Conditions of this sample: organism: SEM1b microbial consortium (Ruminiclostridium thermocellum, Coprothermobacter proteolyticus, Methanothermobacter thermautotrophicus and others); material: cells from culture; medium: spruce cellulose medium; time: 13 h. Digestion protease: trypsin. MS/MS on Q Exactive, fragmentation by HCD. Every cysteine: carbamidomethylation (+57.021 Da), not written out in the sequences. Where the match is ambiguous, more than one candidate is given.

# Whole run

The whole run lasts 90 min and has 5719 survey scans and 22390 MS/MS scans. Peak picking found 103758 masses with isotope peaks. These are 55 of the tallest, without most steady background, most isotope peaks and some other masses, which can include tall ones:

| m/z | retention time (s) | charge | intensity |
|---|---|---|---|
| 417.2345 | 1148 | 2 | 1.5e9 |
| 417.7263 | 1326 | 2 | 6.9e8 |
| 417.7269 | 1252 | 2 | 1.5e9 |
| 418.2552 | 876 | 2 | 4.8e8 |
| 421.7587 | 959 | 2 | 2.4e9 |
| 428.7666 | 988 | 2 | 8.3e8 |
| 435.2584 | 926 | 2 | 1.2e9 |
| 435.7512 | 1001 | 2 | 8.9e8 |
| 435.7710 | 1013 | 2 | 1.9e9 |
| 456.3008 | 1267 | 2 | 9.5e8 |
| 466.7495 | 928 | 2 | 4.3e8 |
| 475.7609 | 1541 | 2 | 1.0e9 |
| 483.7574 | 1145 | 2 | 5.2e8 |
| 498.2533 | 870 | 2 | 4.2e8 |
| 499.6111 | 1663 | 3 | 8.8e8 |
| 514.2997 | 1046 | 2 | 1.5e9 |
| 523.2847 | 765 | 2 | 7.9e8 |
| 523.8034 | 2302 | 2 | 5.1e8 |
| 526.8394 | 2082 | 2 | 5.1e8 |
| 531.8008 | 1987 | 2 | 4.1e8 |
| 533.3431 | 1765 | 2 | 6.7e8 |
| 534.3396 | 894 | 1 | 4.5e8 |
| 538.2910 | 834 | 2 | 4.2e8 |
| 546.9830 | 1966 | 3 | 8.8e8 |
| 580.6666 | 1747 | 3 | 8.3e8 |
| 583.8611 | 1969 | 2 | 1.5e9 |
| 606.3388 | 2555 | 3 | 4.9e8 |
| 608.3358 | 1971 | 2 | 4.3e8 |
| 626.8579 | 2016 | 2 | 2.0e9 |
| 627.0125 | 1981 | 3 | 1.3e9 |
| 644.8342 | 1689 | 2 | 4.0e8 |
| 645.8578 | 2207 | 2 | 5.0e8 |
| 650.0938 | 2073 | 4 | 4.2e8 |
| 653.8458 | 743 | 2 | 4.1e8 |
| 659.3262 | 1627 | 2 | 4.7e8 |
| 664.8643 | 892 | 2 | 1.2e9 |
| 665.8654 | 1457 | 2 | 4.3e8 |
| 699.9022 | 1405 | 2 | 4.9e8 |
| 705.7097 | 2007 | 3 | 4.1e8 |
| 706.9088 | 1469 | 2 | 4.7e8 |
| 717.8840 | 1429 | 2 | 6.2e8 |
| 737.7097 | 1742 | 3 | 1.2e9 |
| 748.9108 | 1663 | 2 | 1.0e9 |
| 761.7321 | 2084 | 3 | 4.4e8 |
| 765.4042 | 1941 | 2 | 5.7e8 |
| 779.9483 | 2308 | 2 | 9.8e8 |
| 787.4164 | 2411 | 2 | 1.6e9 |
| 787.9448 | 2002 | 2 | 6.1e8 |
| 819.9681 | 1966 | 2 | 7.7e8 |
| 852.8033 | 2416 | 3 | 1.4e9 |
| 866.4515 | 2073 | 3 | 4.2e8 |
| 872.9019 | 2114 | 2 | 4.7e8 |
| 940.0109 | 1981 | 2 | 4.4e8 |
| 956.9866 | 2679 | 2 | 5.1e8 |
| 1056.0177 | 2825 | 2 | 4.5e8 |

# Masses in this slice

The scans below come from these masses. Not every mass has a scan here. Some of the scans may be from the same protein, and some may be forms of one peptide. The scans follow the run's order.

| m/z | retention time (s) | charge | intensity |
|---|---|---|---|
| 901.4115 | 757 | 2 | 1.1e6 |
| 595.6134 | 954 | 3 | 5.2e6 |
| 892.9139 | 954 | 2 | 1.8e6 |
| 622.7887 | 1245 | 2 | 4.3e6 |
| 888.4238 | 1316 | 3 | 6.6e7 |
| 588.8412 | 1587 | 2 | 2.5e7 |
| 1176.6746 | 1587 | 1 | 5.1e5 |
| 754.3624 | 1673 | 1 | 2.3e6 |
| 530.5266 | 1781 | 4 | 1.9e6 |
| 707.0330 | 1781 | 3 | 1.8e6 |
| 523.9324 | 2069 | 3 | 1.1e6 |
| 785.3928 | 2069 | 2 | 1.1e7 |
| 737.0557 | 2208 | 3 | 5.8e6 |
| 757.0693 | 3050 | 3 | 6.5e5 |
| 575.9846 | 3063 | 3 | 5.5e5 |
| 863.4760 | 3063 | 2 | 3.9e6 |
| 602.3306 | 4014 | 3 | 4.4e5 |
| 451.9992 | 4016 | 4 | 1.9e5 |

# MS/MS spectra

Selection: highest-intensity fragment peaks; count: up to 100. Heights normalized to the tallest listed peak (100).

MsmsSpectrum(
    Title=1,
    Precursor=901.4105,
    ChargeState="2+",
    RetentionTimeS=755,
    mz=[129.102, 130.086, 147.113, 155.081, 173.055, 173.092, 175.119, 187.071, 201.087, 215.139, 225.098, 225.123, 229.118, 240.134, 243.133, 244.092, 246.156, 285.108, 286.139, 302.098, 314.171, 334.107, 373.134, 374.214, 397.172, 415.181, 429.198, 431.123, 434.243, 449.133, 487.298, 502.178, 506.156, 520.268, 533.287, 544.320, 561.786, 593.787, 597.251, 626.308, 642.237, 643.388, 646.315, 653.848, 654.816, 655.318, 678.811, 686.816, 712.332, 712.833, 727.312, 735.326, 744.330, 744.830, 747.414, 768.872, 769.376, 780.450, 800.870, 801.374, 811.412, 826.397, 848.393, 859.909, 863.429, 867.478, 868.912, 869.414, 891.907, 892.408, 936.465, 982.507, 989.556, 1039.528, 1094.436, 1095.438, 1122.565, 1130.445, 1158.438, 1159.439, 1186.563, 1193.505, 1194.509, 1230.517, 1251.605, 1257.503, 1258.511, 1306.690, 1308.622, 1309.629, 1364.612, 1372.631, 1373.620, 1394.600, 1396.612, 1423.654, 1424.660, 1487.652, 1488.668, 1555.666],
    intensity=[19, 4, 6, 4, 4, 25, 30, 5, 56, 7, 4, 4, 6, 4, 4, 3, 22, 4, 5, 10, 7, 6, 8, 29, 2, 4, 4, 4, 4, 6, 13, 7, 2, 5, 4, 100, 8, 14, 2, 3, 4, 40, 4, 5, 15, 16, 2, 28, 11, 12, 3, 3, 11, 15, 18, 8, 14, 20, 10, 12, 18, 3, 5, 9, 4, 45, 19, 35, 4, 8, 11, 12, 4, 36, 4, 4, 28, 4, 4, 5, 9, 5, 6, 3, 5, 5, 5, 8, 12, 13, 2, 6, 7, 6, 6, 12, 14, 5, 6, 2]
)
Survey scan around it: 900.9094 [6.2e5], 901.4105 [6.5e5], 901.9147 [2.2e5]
Annotated peaks: 175.119 [y1+] | 246.156 [y2+] | 374.214 [y3+] | 487.298 [y4+] | 544.320 [y5+] | 643.388 [y6+] | 780.450 [y7+] | 867.478 [y8+] | 434.243 [y8++] | 982.507 [y9+] | 1039.528 [y10+] | 520.268 [y10++] | 1186.563 [y11+] | 593.787 [y11++] | 1372.631 [y13+] | 686.816 [y13++] | 1487.652 [y14+] | 744.330 [y14++] | 800.870 [y15++] | 201.087 [b2+] | 314.171 [b3+] | 429.198 [b4+] | 1158.438 [b11+] | 1257.503 [b12+] | 1555.666 [b15+] | 1122.565 [y11-CH4SO+] | 561.786 [y11-CH4SO++] | 1251.605 [y12-CH4SO+] | 1308.622 [y13-CH4SO+] | 654.816 [y13-CH4SO++] | 1423.654 [y14-CH4SO+] | 712.332 [y14-CH4SO++] | 735.326 [y14-H2O++] | 768.872 [y15-CH4SO++] | 597.251 [b6-H2O+] | 1094.436 [b11-CH4SO+] | 1193.505 [b12-CH4SO+] | 173.092 [a2+] | 1130.445 [a11+] | 868.912 [p-CH4SO++] | 891.907 [p-H2O++] | 173.055 [DG internal] | 187.071 [GE internal] | 215.139 [EI-CO internal] | 225.098 [SH internal] | 225.123 [EI-H2O internal] | 229.118 [ID internal] | 243.133 [EI internal] | 286.139 [IDG internal] | 302.098 [DGE internal] | 334.107 [GEM[Oxidation] internal] | 415.181 [EIDG internal] | 449.133 [DGEM[Oxidation] internal] | 655.318 [y13-CH4SO++ isotope] | 712.833 [y14-CH4SO++ isotope] | 744.830 [y14++ isotope] | 769.376 [y15-CH4SO++ isotope] | 801.374 [y15++ isotope] | 869.414 [p-CH4SO++ isotope] | 892.408 [p-H2O++ isotope] | 1095.438 [b11-CH4SO+ isotope] | 1159.439 [b11+ isotope] | 1194.509 [b12-CH4SO+ isotope] | 1258.511 [b12+ isotope] | 1309.629 [y13-CH4SO+ isotope] | 1424.660 [y14-CH4SO+ isotope] | 1488.668 [y14+ isotope]
Candidate peptides:
- AEIDGEM[Oxidation]GDSHVGLQAR as its M+1 isotope | confident

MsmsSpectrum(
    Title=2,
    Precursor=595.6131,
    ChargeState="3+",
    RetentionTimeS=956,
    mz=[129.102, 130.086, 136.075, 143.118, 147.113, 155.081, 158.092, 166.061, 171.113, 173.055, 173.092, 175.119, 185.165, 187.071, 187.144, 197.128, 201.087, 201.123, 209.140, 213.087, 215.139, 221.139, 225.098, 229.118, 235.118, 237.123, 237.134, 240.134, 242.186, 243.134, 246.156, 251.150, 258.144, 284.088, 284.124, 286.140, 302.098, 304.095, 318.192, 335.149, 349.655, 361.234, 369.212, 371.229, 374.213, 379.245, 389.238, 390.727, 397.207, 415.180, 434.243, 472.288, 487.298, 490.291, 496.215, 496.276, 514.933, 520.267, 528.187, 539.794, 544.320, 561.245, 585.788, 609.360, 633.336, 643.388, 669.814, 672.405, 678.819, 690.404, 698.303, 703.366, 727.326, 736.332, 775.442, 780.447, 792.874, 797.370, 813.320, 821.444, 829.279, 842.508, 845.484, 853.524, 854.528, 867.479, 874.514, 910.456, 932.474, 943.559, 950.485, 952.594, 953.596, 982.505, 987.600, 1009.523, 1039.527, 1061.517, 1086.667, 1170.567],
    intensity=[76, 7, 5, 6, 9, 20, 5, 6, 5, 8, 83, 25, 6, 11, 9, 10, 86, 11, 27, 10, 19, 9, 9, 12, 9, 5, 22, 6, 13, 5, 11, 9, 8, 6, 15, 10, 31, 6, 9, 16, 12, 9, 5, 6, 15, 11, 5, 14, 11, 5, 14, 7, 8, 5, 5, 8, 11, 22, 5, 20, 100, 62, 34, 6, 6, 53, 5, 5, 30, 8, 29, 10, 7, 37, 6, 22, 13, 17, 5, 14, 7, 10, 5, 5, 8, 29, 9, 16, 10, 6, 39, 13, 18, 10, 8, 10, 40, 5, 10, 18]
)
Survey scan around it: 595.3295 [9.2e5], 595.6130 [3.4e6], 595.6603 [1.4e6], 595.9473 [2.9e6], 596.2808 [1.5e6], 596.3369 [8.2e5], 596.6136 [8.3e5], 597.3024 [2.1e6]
Annotated peaks: 175.119 [y1+] | 246.156 [y2+] | 374.213 [y3+] | 487.298 [y4+] | 544.320 [y5+] | 643.388 [y6+] | 780.447 [y7+] | 390.727 [y7++] | 867.479 [y8+] | 434.243 [y8++] | 982.505 [y9+] | 1039.527 [y10+] | 520.267 [y10++] | 1170.567 [y11+] | 585.788 [y11++] | 678.819 [y13++] | 736.332 [y14++] | 792.874 [y15++] | 201.087 [b2+] | 158.092 [y1-NH3+] | 669.814 [y13-H2O++] | 727.326 [y14-H2O++] | 173.092 [a2+] | 143.118 [GL-CO internal] | 171.113 [GL internal] | 173.055 [DG internal] | 187.071 [GE internal] | 201.123 [ID-CO internal] | 209.140 [HV-CO internal] | 215.139 [EI-CO internal] | 225.098 [SH internal] | 229.118 [ID internal] | 237.134 [HV internal] | 243.134 [EI internal] | 284.088 [DGE-H2O internal] | 286.140 [IDG internal] | 302.098 [DGE internal] | 304.095 [MGD internal] | 415.180 [EIDG internal]
Candidate peptides:
- AEIDGEMGDSHVGLQAR | confident

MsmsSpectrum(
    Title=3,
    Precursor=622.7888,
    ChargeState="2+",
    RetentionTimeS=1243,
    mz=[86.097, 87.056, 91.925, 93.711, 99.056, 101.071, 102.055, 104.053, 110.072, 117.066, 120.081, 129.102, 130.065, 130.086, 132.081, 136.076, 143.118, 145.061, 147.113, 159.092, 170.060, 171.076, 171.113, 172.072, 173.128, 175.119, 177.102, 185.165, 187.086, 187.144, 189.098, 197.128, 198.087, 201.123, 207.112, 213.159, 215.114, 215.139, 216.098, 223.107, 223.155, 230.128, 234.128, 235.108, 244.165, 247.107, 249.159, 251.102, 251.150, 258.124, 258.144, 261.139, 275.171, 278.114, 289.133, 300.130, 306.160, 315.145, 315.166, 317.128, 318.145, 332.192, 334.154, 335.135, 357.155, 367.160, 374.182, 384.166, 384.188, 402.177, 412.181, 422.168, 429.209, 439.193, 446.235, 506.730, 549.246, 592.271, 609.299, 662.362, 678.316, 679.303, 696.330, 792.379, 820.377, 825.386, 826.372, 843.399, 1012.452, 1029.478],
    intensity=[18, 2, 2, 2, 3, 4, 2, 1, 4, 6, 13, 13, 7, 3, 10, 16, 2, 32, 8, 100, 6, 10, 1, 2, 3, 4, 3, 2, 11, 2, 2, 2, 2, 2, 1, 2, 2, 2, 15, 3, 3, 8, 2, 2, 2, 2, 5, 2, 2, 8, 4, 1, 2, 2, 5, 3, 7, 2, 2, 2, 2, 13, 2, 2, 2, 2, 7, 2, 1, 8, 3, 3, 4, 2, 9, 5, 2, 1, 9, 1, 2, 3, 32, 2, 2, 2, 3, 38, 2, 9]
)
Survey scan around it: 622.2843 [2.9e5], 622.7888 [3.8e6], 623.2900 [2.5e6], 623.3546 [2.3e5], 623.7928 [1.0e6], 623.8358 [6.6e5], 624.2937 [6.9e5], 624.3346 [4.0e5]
Annotated peaks: 147.113 [y1+] | 275.171 [y2+] | 332.192 [y3+] | 446.235 [y4+] | 609.299 [y5+] | 696.330 [y6+] | 843.399 [y7+] | 1029.478 [y8+] | 145.061 [b2+] | 216.098 [b3+] | 402.177 [b4+] | 549.246 [b5+] | 129.102 [y1-H2O+] | 130.086 [y1-NH3+] | 258.144 [y2-NH3+] | 315.166 [y3-NH3+] | 429.209 [y4-NH3+] | 592.271 [y5-NH3+] | 678.316 [y6-H2O+] | 679.303 [y6-NH3+] | 825.386 [y7-H2O+] | 826.372 [y7-NH3+] | 1012.452 [y8-NH3+] | 506.730 [y8-NH3++] | 198.087 [b3-H2O+] | 384.166 [b4-H2O+] | 117.066 [a2+] | 374.182 [a4+] | 172.072 [NG internal] | 207.112 [FS-CO internal] | 223.107 [SY-CO internal] | 230.128 [AW-CO internal] | 235.108 [FS internal] | 251.102 [SY internal] | 258.124 [AW internal] | 278.114 [YN internal] | 300.130 [NGQ internal] | 306.160 [WF-CO internal] | 315.145 [GAW internal] | 334.154 [WF internal] | 335.135 [YNG internal] | 422.168 [SYNG internal] | 87.056 [imm. N] | 101.071 [imm. Q] | 120.081 [imm. F] | 136.076 [imm. Y] | 159.092 [imm. W]
Candidate peptides:
- SGAWFSYNGQK | confident

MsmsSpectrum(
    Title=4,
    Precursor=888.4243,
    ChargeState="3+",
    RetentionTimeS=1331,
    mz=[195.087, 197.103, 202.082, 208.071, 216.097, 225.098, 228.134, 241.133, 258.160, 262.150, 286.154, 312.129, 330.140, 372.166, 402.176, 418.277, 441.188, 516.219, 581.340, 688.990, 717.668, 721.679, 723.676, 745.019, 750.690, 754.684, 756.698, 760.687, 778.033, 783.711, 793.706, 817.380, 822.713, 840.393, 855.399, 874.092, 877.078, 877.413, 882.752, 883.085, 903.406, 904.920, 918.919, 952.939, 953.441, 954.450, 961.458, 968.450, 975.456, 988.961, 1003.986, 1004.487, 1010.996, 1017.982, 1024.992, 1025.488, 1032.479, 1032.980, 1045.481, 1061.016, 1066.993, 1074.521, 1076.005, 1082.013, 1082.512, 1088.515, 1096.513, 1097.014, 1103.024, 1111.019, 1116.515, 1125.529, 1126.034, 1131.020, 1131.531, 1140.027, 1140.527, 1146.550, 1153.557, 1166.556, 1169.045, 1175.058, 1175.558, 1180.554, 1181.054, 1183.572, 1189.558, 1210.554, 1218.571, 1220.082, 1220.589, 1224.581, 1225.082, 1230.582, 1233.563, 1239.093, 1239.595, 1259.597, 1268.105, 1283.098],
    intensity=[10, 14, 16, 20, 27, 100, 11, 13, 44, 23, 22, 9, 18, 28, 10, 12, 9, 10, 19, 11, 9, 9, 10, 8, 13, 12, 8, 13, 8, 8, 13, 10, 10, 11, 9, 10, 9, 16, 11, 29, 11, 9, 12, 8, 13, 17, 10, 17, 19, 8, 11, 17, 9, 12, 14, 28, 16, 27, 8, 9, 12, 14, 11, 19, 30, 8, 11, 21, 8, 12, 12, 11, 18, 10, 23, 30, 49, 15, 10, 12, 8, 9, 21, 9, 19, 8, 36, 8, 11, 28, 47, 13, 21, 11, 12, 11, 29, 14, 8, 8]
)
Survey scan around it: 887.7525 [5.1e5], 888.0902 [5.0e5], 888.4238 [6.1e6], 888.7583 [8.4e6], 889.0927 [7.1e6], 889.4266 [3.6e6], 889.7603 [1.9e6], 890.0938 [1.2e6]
Annotated peaks: 1116.515 [y9+] | 968.450 [y16++] | 1131.531 [y19++] | 1175.058 [y20++] | 1218.571 [y21++] | 228.134 [b3+] | 1045.481 [b11+] | 1166.556 [y20-NH3++] | 882.752 [p-NH3+++] | 883.085 [p-NH3+++ isotope] | 1175.558 [y20++ isotope]
Candidate peptides:
- IGGSSIVNDMAM[Oxidation]LELVSM[Oxidation]RDMSFK | unlikely
- IGGSSIVNDMAM[Oxidation]LELVSMRDM[Oxidation]SFK | unlikely
- IGGSSIVNDM[Oxidation]AMLELVSM[Oxidation]RDMSFK | unlikely
- IGGSSIVNDM[Oxidation]AMLELVSMRDM[Oxidation]SFK | unlikely
The fragments leave the site open.

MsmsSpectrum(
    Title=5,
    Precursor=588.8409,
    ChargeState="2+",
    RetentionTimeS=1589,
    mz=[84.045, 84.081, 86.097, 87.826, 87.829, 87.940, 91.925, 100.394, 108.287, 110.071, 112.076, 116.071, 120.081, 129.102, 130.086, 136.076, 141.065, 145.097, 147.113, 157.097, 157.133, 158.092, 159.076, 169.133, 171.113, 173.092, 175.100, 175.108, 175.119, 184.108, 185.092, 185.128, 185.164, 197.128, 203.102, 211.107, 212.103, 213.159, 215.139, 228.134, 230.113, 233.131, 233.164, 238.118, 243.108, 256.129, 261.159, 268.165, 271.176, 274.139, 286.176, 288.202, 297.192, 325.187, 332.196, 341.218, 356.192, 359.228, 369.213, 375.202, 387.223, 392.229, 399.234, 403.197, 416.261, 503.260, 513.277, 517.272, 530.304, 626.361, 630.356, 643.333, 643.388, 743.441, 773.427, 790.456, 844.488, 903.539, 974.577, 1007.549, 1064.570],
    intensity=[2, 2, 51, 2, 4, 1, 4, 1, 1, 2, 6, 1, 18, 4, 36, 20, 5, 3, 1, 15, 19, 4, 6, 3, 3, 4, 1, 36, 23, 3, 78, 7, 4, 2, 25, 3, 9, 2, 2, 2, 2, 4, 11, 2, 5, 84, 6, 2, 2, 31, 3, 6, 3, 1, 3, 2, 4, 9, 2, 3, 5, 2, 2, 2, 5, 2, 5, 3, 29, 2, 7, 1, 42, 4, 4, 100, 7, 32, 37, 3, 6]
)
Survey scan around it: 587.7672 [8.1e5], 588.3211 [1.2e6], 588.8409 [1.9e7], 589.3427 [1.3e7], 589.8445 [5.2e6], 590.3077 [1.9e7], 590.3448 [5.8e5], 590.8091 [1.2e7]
Annotated peaks: 175.119 [y1+] | 288.202 [y2+] | 416.261 [y3+] | 530.304 [y4+] | 643.388 [y5+] | 790.456 [y6+] | 903.539 [y7+] | 974.577 [y8+] | 203.102 [b2+] | 274.139 [b3+] | 387.223 [b4+] | 158.092 [y1-NH3+] | 271.176 [y2-NH3+] | 399.234 [y3-NH3+] | 513.277 [y4-NH3+] | 626.361 [y5-NH3+] | 773.427 [y6-NH3+] | 185.092 [b2-H2O+] | 256.129 [b3-H2O+] | 369.213 [b4-H2O+] | 175.108 [a2+] | 359.228 [a4+] | 145.097 [TA-CO internal] | 157.133 [AI-CO internal] | 173.092 [TA internal] | 185.128 [AI internal] | 228.134 [IN internal] | 233.164 [IF-CO internal] | 243.108 [NQ internal] | 261.159 [IF internal] | 268.165 [TAI-H2O internal] | 286.176 [TAI internal] | 332.196 [AIF internal] | 356.192 [INQ internal] | 375.202 [FIN internal] | 503.260 [FINQ internal] | 84.045 [imm. Q-NH3] | 86.097 [imm. L/I] | 120.081 [imm. F]
Candidate peptides:
- TTAIFINQLR | confident

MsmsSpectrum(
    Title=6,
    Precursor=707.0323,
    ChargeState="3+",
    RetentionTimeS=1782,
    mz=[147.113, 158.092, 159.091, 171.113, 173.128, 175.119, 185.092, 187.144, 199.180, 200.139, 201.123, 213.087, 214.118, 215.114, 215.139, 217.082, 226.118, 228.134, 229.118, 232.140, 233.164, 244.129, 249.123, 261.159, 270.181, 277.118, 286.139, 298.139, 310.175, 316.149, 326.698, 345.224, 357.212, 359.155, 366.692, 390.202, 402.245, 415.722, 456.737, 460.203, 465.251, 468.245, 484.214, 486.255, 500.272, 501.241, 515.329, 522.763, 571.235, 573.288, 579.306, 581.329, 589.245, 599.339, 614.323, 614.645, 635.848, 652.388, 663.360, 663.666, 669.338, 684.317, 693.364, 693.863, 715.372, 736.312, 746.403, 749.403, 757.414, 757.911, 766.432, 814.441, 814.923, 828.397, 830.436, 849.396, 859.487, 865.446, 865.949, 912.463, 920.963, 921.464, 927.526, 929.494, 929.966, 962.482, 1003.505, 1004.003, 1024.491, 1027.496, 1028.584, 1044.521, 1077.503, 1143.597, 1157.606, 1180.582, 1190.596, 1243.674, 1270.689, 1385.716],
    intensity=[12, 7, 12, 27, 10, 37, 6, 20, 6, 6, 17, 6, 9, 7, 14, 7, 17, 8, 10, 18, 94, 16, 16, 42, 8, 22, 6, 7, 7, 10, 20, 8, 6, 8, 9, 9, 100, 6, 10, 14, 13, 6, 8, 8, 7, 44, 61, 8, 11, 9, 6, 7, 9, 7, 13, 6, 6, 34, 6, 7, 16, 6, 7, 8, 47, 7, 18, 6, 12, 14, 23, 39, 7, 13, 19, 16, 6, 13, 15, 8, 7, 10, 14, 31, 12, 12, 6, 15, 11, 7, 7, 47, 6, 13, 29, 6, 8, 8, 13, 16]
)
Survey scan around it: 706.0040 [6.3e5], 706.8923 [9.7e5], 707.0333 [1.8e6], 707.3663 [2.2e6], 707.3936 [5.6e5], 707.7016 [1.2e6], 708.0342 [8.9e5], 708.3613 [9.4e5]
Annotated peaks: 175.119 [y1+] | 232.140 [y2+] | 345.224 [y3+] | 402.245 [y4+] | 515.329 [y5+] | 652.388 [y6+] | 326.698 [y6++] | 766.432 [y7+] | 929.494 [y8+] | 465.251 [y8++] | 1044.521 [y9+] | 522.763 [y9++] | 1157.606 [y10+] | 579.306 [y10++] | 1270.689 [y11+] | 635.848 [y11++] | 1385.716 [y12+] | 693.364 [y12++] | 757.414 [y13++] | 814.923 [y14++] | 865.446 [y15++] | 929.966 [y16++] | 1003.505 [y17++] | 669.338 [y17+++] | 261.159 [b2+] | 390.202 [b3+] | 849.396 [b7+] | 962.482 [b8+] | 1190.596 [b10+] | 158.092 [y1-NH3+] | 215.114 [y2-NH3+] | 749.403 [y7-NH3+] | 912.463 [y8-NH3+] | 456.737 [y8-NH3++] | 1027.496 [y9-NH3+] | 920.963 [y16-H2O++] | 233.164 [a2+] | 201.123 [DI-CO internal] | 217.082 [TD internal] | 228.134 [GIG internal] | 229.118 [DI internal] | 244.129 [DK internal] | 249.123 [FE-CO internal] | 277.118 [FE internal] | 357.212 [KDI internal] | 359.155 [DKD internal] | 460.203 [TDKD internal] | 693.863 [y12++ isotope] | 757.911 [y13++ isotope] | 865.949 [y15++ isotope] | 921.464 [y16-H2O++ isotope] | 1004.003 [y17++ isotope]
Candidate peptides:
- IFETDKDIIDYNHLGIGR | confident
Probable co-eluting peptide: AVVDTLVTIPNDR (2+), giving 171.113 [b2+] | 270.181 [b3+] | 486.255 [b5+] | 501.241 [y4+] | 599.339 [b6+] | 614.323 [y5+] | 715.372 [y6+] | 814.441 [y7+] | 927.526 [y8+] | 1143.597 [y10+]

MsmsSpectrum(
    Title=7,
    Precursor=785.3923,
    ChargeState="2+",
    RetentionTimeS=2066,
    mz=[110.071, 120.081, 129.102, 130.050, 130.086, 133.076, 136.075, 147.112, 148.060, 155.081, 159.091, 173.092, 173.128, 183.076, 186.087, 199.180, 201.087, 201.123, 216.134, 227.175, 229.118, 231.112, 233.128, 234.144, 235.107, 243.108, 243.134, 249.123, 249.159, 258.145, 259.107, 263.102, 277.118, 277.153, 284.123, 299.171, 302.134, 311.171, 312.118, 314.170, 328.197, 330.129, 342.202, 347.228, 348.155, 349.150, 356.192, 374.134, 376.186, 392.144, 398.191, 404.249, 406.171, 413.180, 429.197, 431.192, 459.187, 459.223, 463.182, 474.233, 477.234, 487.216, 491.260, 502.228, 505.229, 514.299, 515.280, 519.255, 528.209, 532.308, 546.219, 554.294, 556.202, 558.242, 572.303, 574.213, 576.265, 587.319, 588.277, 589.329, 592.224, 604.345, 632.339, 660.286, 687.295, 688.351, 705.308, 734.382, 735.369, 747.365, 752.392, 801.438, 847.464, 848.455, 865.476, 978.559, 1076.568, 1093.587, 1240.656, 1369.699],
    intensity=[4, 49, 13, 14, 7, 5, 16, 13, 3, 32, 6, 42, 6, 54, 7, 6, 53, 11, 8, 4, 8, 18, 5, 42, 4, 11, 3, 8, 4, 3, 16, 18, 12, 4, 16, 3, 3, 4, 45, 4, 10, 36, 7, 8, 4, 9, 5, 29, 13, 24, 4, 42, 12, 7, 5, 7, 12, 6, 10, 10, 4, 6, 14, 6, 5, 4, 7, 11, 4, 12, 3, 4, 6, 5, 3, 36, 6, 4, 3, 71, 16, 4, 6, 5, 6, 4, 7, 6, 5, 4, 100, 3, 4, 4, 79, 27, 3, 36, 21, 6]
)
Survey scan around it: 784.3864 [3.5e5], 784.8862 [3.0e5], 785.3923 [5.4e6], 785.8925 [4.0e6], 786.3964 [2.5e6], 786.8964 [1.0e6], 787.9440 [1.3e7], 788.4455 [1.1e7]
Annotated peaks: 147.112 [y1+] | 234.144 [y2+] | 347.228 [y3+] | 404.249 [y4+] | 532.308 [y5+] | 589.329 [y6+] | 752.392 [y7+] | 865.476 [y8+] | 978.559 [y9+] | 1093.587 [y10+] | 1240.656 [y11+] | 1369.699 [y12+] | 201.087 [b2+] | 330.129 [b3+] | 592.224 [b5+] | 705.308 [b6+] | 129.102 [y1-H2O+] | 130.086 [y1-NH3+] | 216.134 [y2-H2O+] | 514.299 [y5-H2O+] | 515.280 [y5-NH3+] | 572.303 [y6-NH3+] | 734.382 [y7-H2O+] | 735.369 [y7-NH3+] | 847.464 [y8-H2O+] | 848.455 [y8-NH3+] | 1076.568 [y10-NH3+] | 183.076 [b2-H2O+] | 312.118 [b3-H2O+] | 459.187 [b4-H2O+] | 574.213 [b5-H2O+] | 687.295 [b6-H2O+] | 173.092 [a2+] | 302.134 [a3+] | 173.128 [IS-CO internal] | 186.087 [GQ internal] | 199.180 [II-CO internal] | 201.123 [IS internal] | 227.175 [II internal] | 229.118 [DI internal] | 235.107 [FD-CO internal] | 243.108 [GQG internal] | 249.123 [EF-CO internal] | 249.159 [IY-CO internal] | 258.145 [GIS internal] | 259.107 [EF-H2O internal] | 263.102 [FD internal] | 277.118 [EF internal] | 277.153 [IY internal] | 299.171 [QGI internal] | 342.202 [DII internal] | 348.155 [AEF internal] | 349.150 [YGQ internal] | 356.192 [GQGI internal] | 374.134 [EFD-H2O internal] | 376.186 [FDI internal] | 392.144 [EFD internal] | 406.171 [YGQG internal] | 463.182 [AEFD internal] | 505.229 [EFDI internal] | 120.081 [imm. F] | 136.075 [imm. Y]
Candidate peptides:
- EAEFDIIYGQGISK | confident

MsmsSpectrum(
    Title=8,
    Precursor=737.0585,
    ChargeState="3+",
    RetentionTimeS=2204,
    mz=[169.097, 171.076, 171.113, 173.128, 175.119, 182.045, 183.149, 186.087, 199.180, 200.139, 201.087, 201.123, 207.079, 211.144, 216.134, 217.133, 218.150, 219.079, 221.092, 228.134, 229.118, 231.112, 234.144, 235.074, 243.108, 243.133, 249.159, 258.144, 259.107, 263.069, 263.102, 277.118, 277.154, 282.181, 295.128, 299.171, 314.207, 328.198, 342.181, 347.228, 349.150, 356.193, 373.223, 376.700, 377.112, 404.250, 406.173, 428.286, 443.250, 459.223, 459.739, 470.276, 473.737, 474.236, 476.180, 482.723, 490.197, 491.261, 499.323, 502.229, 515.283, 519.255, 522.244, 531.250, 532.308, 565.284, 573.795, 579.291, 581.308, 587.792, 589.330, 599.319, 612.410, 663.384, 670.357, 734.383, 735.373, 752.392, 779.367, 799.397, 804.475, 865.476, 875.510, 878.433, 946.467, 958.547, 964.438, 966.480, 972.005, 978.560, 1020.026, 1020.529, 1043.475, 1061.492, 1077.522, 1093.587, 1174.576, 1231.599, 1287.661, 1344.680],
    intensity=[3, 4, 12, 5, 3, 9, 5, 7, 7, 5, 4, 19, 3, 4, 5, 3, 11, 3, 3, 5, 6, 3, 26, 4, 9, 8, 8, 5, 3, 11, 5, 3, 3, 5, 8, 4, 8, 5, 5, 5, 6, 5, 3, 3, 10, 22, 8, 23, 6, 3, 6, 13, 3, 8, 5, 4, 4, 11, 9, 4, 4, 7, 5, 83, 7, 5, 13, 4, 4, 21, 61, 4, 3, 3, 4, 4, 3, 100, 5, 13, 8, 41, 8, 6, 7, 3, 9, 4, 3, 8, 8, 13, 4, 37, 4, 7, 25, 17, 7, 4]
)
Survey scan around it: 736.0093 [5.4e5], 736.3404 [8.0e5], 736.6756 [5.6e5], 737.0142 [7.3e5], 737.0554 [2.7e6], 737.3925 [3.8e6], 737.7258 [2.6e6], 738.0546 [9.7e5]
Compared with scan 7, the neutral mass is about 639.38 Da heavier. Shared peaks include scan 7's y3+, y4+, y5+, y6+, y7+, y8+, y9+ and y10+. Shifted by that mass: scan 7's b5+ to 1231.599 (b11+ here), b6+ to 1344.680 (b12+ here).
Annotated peaks: 234.144 [y2+] | 347.228 [y3+] | 404.250 [y4+] | 532.308 [y5+] | 589.330 [y6+] | 752.392 [y7+] | 376.700 [y7++] | 865.476 [y8+] | 978.560 [y9+] | 1093.587 [y10+] | 1020.026 [y18++] | 171.113 [b2+] | 1231.599 [b11+] | 1344.680 [b12+] | 216.134 [y2-H2O+] | 515.283 [y5-NH3+] | 258.144 [y5-NH3++] | 734.383 [y7-H2O+] | 735.373 [y7-NH3+] | 243.108 [GQG internal] | 299.171 [QGI internal] | 342.181 [PPF internal] | 349.150 [YGQ internal] | 356.193 [GQGI internal] | 373.223 [PFK internal] | 406.173 [YGQG internal] | 470.276 [PPFK internal] | 599.319 [PPFKE internal] | 670.357 [PPFKEA internal] | 1020.529 [y18++ isotope]
Candidate peptides:
- VAPPFKEAEFDIIYGQGISK | confident

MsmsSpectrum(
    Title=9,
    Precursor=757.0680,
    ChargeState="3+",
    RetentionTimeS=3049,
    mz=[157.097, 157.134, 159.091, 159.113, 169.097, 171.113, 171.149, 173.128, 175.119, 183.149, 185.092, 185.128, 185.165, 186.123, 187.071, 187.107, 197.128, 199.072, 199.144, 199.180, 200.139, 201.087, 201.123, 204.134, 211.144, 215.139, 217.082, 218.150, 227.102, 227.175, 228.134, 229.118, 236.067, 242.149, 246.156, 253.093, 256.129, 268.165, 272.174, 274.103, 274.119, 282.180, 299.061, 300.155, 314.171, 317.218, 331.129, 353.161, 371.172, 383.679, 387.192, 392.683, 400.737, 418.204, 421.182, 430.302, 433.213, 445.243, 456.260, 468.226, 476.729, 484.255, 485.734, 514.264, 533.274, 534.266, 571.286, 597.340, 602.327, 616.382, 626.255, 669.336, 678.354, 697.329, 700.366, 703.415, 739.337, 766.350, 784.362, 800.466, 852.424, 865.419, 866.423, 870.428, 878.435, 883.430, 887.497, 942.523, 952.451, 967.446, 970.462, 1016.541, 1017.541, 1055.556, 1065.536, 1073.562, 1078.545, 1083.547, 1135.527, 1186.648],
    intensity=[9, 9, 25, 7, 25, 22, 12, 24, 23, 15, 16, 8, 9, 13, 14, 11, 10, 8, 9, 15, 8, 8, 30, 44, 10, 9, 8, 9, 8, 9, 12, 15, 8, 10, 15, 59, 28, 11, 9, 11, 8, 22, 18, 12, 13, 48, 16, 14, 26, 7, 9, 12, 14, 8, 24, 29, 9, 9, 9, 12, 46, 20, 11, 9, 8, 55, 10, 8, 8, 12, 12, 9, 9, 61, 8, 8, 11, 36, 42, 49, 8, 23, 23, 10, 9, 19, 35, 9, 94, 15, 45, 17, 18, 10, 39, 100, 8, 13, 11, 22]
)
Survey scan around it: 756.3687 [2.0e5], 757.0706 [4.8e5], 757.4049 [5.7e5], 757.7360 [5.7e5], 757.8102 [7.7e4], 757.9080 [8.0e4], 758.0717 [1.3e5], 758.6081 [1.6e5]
Annotated peaks: no ion series assigned
Candidate peptides: no confident match

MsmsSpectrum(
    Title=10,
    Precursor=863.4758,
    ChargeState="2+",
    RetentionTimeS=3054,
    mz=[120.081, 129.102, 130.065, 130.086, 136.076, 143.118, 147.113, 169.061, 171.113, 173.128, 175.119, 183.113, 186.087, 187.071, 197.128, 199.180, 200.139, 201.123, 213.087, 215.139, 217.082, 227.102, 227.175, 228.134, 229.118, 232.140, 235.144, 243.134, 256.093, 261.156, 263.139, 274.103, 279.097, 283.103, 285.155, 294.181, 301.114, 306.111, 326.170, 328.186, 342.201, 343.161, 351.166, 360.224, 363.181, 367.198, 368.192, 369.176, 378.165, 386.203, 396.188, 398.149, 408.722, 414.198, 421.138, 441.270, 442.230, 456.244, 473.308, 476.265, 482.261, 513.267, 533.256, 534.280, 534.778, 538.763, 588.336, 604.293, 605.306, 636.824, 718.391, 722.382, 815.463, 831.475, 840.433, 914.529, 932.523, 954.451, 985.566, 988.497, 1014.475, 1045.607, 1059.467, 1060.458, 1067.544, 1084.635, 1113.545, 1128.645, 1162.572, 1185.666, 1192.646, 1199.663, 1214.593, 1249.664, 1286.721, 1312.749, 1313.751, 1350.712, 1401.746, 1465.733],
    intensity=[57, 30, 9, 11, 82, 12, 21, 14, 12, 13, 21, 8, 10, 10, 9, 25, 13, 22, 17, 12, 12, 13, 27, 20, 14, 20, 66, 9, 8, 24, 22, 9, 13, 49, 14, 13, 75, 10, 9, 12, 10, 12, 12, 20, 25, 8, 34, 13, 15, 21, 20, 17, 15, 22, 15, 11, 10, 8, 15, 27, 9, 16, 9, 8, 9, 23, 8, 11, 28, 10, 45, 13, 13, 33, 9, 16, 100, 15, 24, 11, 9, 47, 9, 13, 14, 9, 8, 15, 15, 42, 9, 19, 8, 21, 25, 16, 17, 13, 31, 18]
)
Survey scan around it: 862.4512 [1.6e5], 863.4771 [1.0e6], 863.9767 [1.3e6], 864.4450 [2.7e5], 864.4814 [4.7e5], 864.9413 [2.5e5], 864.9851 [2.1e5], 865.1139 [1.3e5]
Annotated peaks: 147.113 [y1+] | 261.156 [y2+] | 360.224 [y3+] | 473.308 [y4+] | 588.336 [y5+] | 815.463 [y7+] | 914.529 [y8+] | 985.566 [y9+] | 1084.635 [y10+] | 1199.663 [y11+] | 1312.749 [y12+] | 187.071 [b2+] | 301.114 [b3+] | 414.198 [b4+] | 129.102 [y1-H2O+] | 130.086 [y1-NH3+] | 169.061 [b2-H2O+] | 283.103 [b3-H2O+] | 396.188 [b4-H2O+] | 386.203 [a4+] | 1313.751 [y12+ isotope]
Candidate peptides:
- EGNILDVAVNLDIVNK | confident
Probable co-eluting peptide: VYDTGM[Oxidation]ITILEIMGR (2+), giving 175.119 [y1+] | 232.140 [y2+] | 263.139 [b2+] | 363.181 [y3+] | 378.165 [b3+] | 476.265 [y4+] | 605.306 [y5+] | 718.391 [y6+] | 831.475 [y7+] | 932.523 [y8+] | 1045.607 [y9+] | 1192.646 [y10+] | 1249.664 [y11+] | 1350.712 [y12+] | 1465.733 [y13+]

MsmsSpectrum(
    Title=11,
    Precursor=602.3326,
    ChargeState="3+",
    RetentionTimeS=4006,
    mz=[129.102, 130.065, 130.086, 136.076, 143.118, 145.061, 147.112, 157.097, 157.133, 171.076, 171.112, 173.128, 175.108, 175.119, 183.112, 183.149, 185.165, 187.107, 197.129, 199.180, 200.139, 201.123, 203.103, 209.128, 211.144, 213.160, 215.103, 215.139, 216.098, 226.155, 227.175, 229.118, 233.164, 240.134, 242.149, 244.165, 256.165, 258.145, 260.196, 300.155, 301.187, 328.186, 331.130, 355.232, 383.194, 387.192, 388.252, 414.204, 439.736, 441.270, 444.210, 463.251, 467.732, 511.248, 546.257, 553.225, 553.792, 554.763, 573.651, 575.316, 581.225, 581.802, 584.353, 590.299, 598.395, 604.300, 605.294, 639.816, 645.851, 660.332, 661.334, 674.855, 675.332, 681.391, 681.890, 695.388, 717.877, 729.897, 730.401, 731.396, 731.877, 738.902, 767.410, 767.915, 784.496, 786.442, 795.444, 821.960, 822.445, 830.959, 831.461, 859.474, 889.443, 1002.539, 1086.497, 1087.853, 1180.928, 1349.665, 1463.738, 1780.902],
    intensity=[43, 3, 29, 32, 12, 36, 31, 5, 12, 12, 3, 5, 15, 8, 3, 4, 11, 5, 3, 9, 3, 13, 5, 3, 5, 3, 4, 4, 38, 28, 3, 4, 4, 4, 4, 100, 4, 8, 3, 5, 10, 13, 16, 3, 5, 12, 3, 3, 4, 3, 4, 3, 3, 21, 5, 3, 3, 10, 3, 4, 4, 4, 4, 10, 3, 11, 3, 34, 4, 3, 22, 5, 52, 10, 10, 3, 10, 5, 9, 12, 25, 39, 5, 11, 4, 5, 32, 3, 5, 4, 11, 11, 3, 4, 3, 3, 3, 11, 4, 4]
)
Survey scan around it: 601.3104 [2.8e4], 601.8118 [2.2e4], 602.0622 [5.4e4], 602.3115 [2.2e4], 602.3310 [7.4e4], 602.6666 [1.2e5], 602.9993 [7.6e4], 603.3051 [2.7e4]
Annotated peaks: 147.112 [y1+] | 244.165 [y2+] | 598.395 [y6+] | 784.496 [y8+] | 575.316 [y11++] | 681.391 [y13++] | 738.902 [y14++] | 795.444 [y15++] | 830.959 [y16++] | 859.474 [y17++] | 145.061 [b2+] | 216.098 [b3+] | 444.210 [b5+] | 1349.665 [b14+] | 129.102 [y1-H2O+] | 130.086 [y1-NH3+] | 226.155 [y2-H2O+] | 729.897 [y14-H2O++] | 730.401 [y14-NH3++] | 786.442 [y15-H2O++] | 821.960 [y16-H2O++] | 822.445 [y16-NH3++] | 240.134 [SVA-H2O internal] | 242.149 [GAI internal] | 256.165 [AAL internal] | 258.145 [SVA internal] | 300.155 [AID internal] | 328.186 [IDV internal] | 355.232 [VAAL internal] | 441.270 [IDVI internal] | 681.890 [y13++ isotope]
Candidate peptides:
- SGAIDVIVIDSVAALVPK with a potassium ion in place of a proton (+37.956 Da) (unlocalised) | probable

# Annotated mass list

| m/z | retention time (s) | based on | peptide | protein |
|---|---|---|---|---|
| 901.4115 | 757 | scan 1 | AEIDGEM[Oxidation]GDSHVGLQAR as its M+1 isotope | recA |
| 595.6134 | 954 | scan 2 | AEIDGEMGDSHVGLQAR | recA |
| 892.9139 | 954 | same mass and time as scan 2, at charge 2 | AEIDGEMGDSHVGLQAR | recA |
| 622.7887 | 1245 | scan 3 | SGAWFSYNGQK | recA |
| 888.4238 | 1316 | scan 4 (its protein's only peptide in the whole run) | IGGSSIVNDMAM[Oxidation]LELVSM[Oxidation]RDMSFK (only a guess) | Cell division protein FtsX (A3DGK1), if the peptide is right (rests on one peptide) |
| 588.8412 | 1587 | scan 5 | TTAIFINQLR | recA |
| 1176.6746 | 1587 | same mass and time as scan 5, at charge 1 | TTAIFINQLR | recA |
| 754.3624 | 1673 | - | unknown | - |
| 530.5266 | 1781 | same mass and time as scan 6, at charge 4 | IFETDKDIIDYNHLGIGR | Transcriptional regulator CdaR (L7VPA1) |
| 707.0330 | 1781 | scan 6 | IFETDKDIIDYNHLGIGR | Transcriptional regulator CdaR (L7VPA1) |
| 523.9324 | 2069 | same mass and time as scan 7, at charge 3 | EAEFDIIYGQGISK | recA |
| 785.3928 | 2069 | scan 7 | EAEFDIIYGQGISK | recA |
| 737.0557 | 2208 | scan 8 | VAPPFKEAEFDIIYGQGISK | recA |
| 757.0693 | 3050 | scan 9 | unknown | - |
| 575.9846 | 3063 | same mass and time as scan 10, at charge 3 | EGNILDVAVNLDIVNK | recA |
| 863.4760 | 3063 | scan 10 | EGNILDVAVNLDIVNK | recA |
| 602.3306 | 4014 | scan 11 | SGAIDVIVIDSVAALVPK + a potassium ion in place of a proton (+37.956 Da) (site open) | recA |
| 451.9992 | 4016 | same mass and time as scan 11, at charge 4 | SGAIDVIVIDSVAALVPK with a potassium ion in place of a proton (+37.956 Da) (unlocalised) | recA |

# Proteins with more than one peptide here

- Scans 1, 2, 3, 5, 7, 8, 10 and 11: 7 peptides of Protein RecA (recA, A3DEA3, Acetivibrio thermocellus). These scans cover residues 133-167, 185-194 and 249-295 of its 349 residues.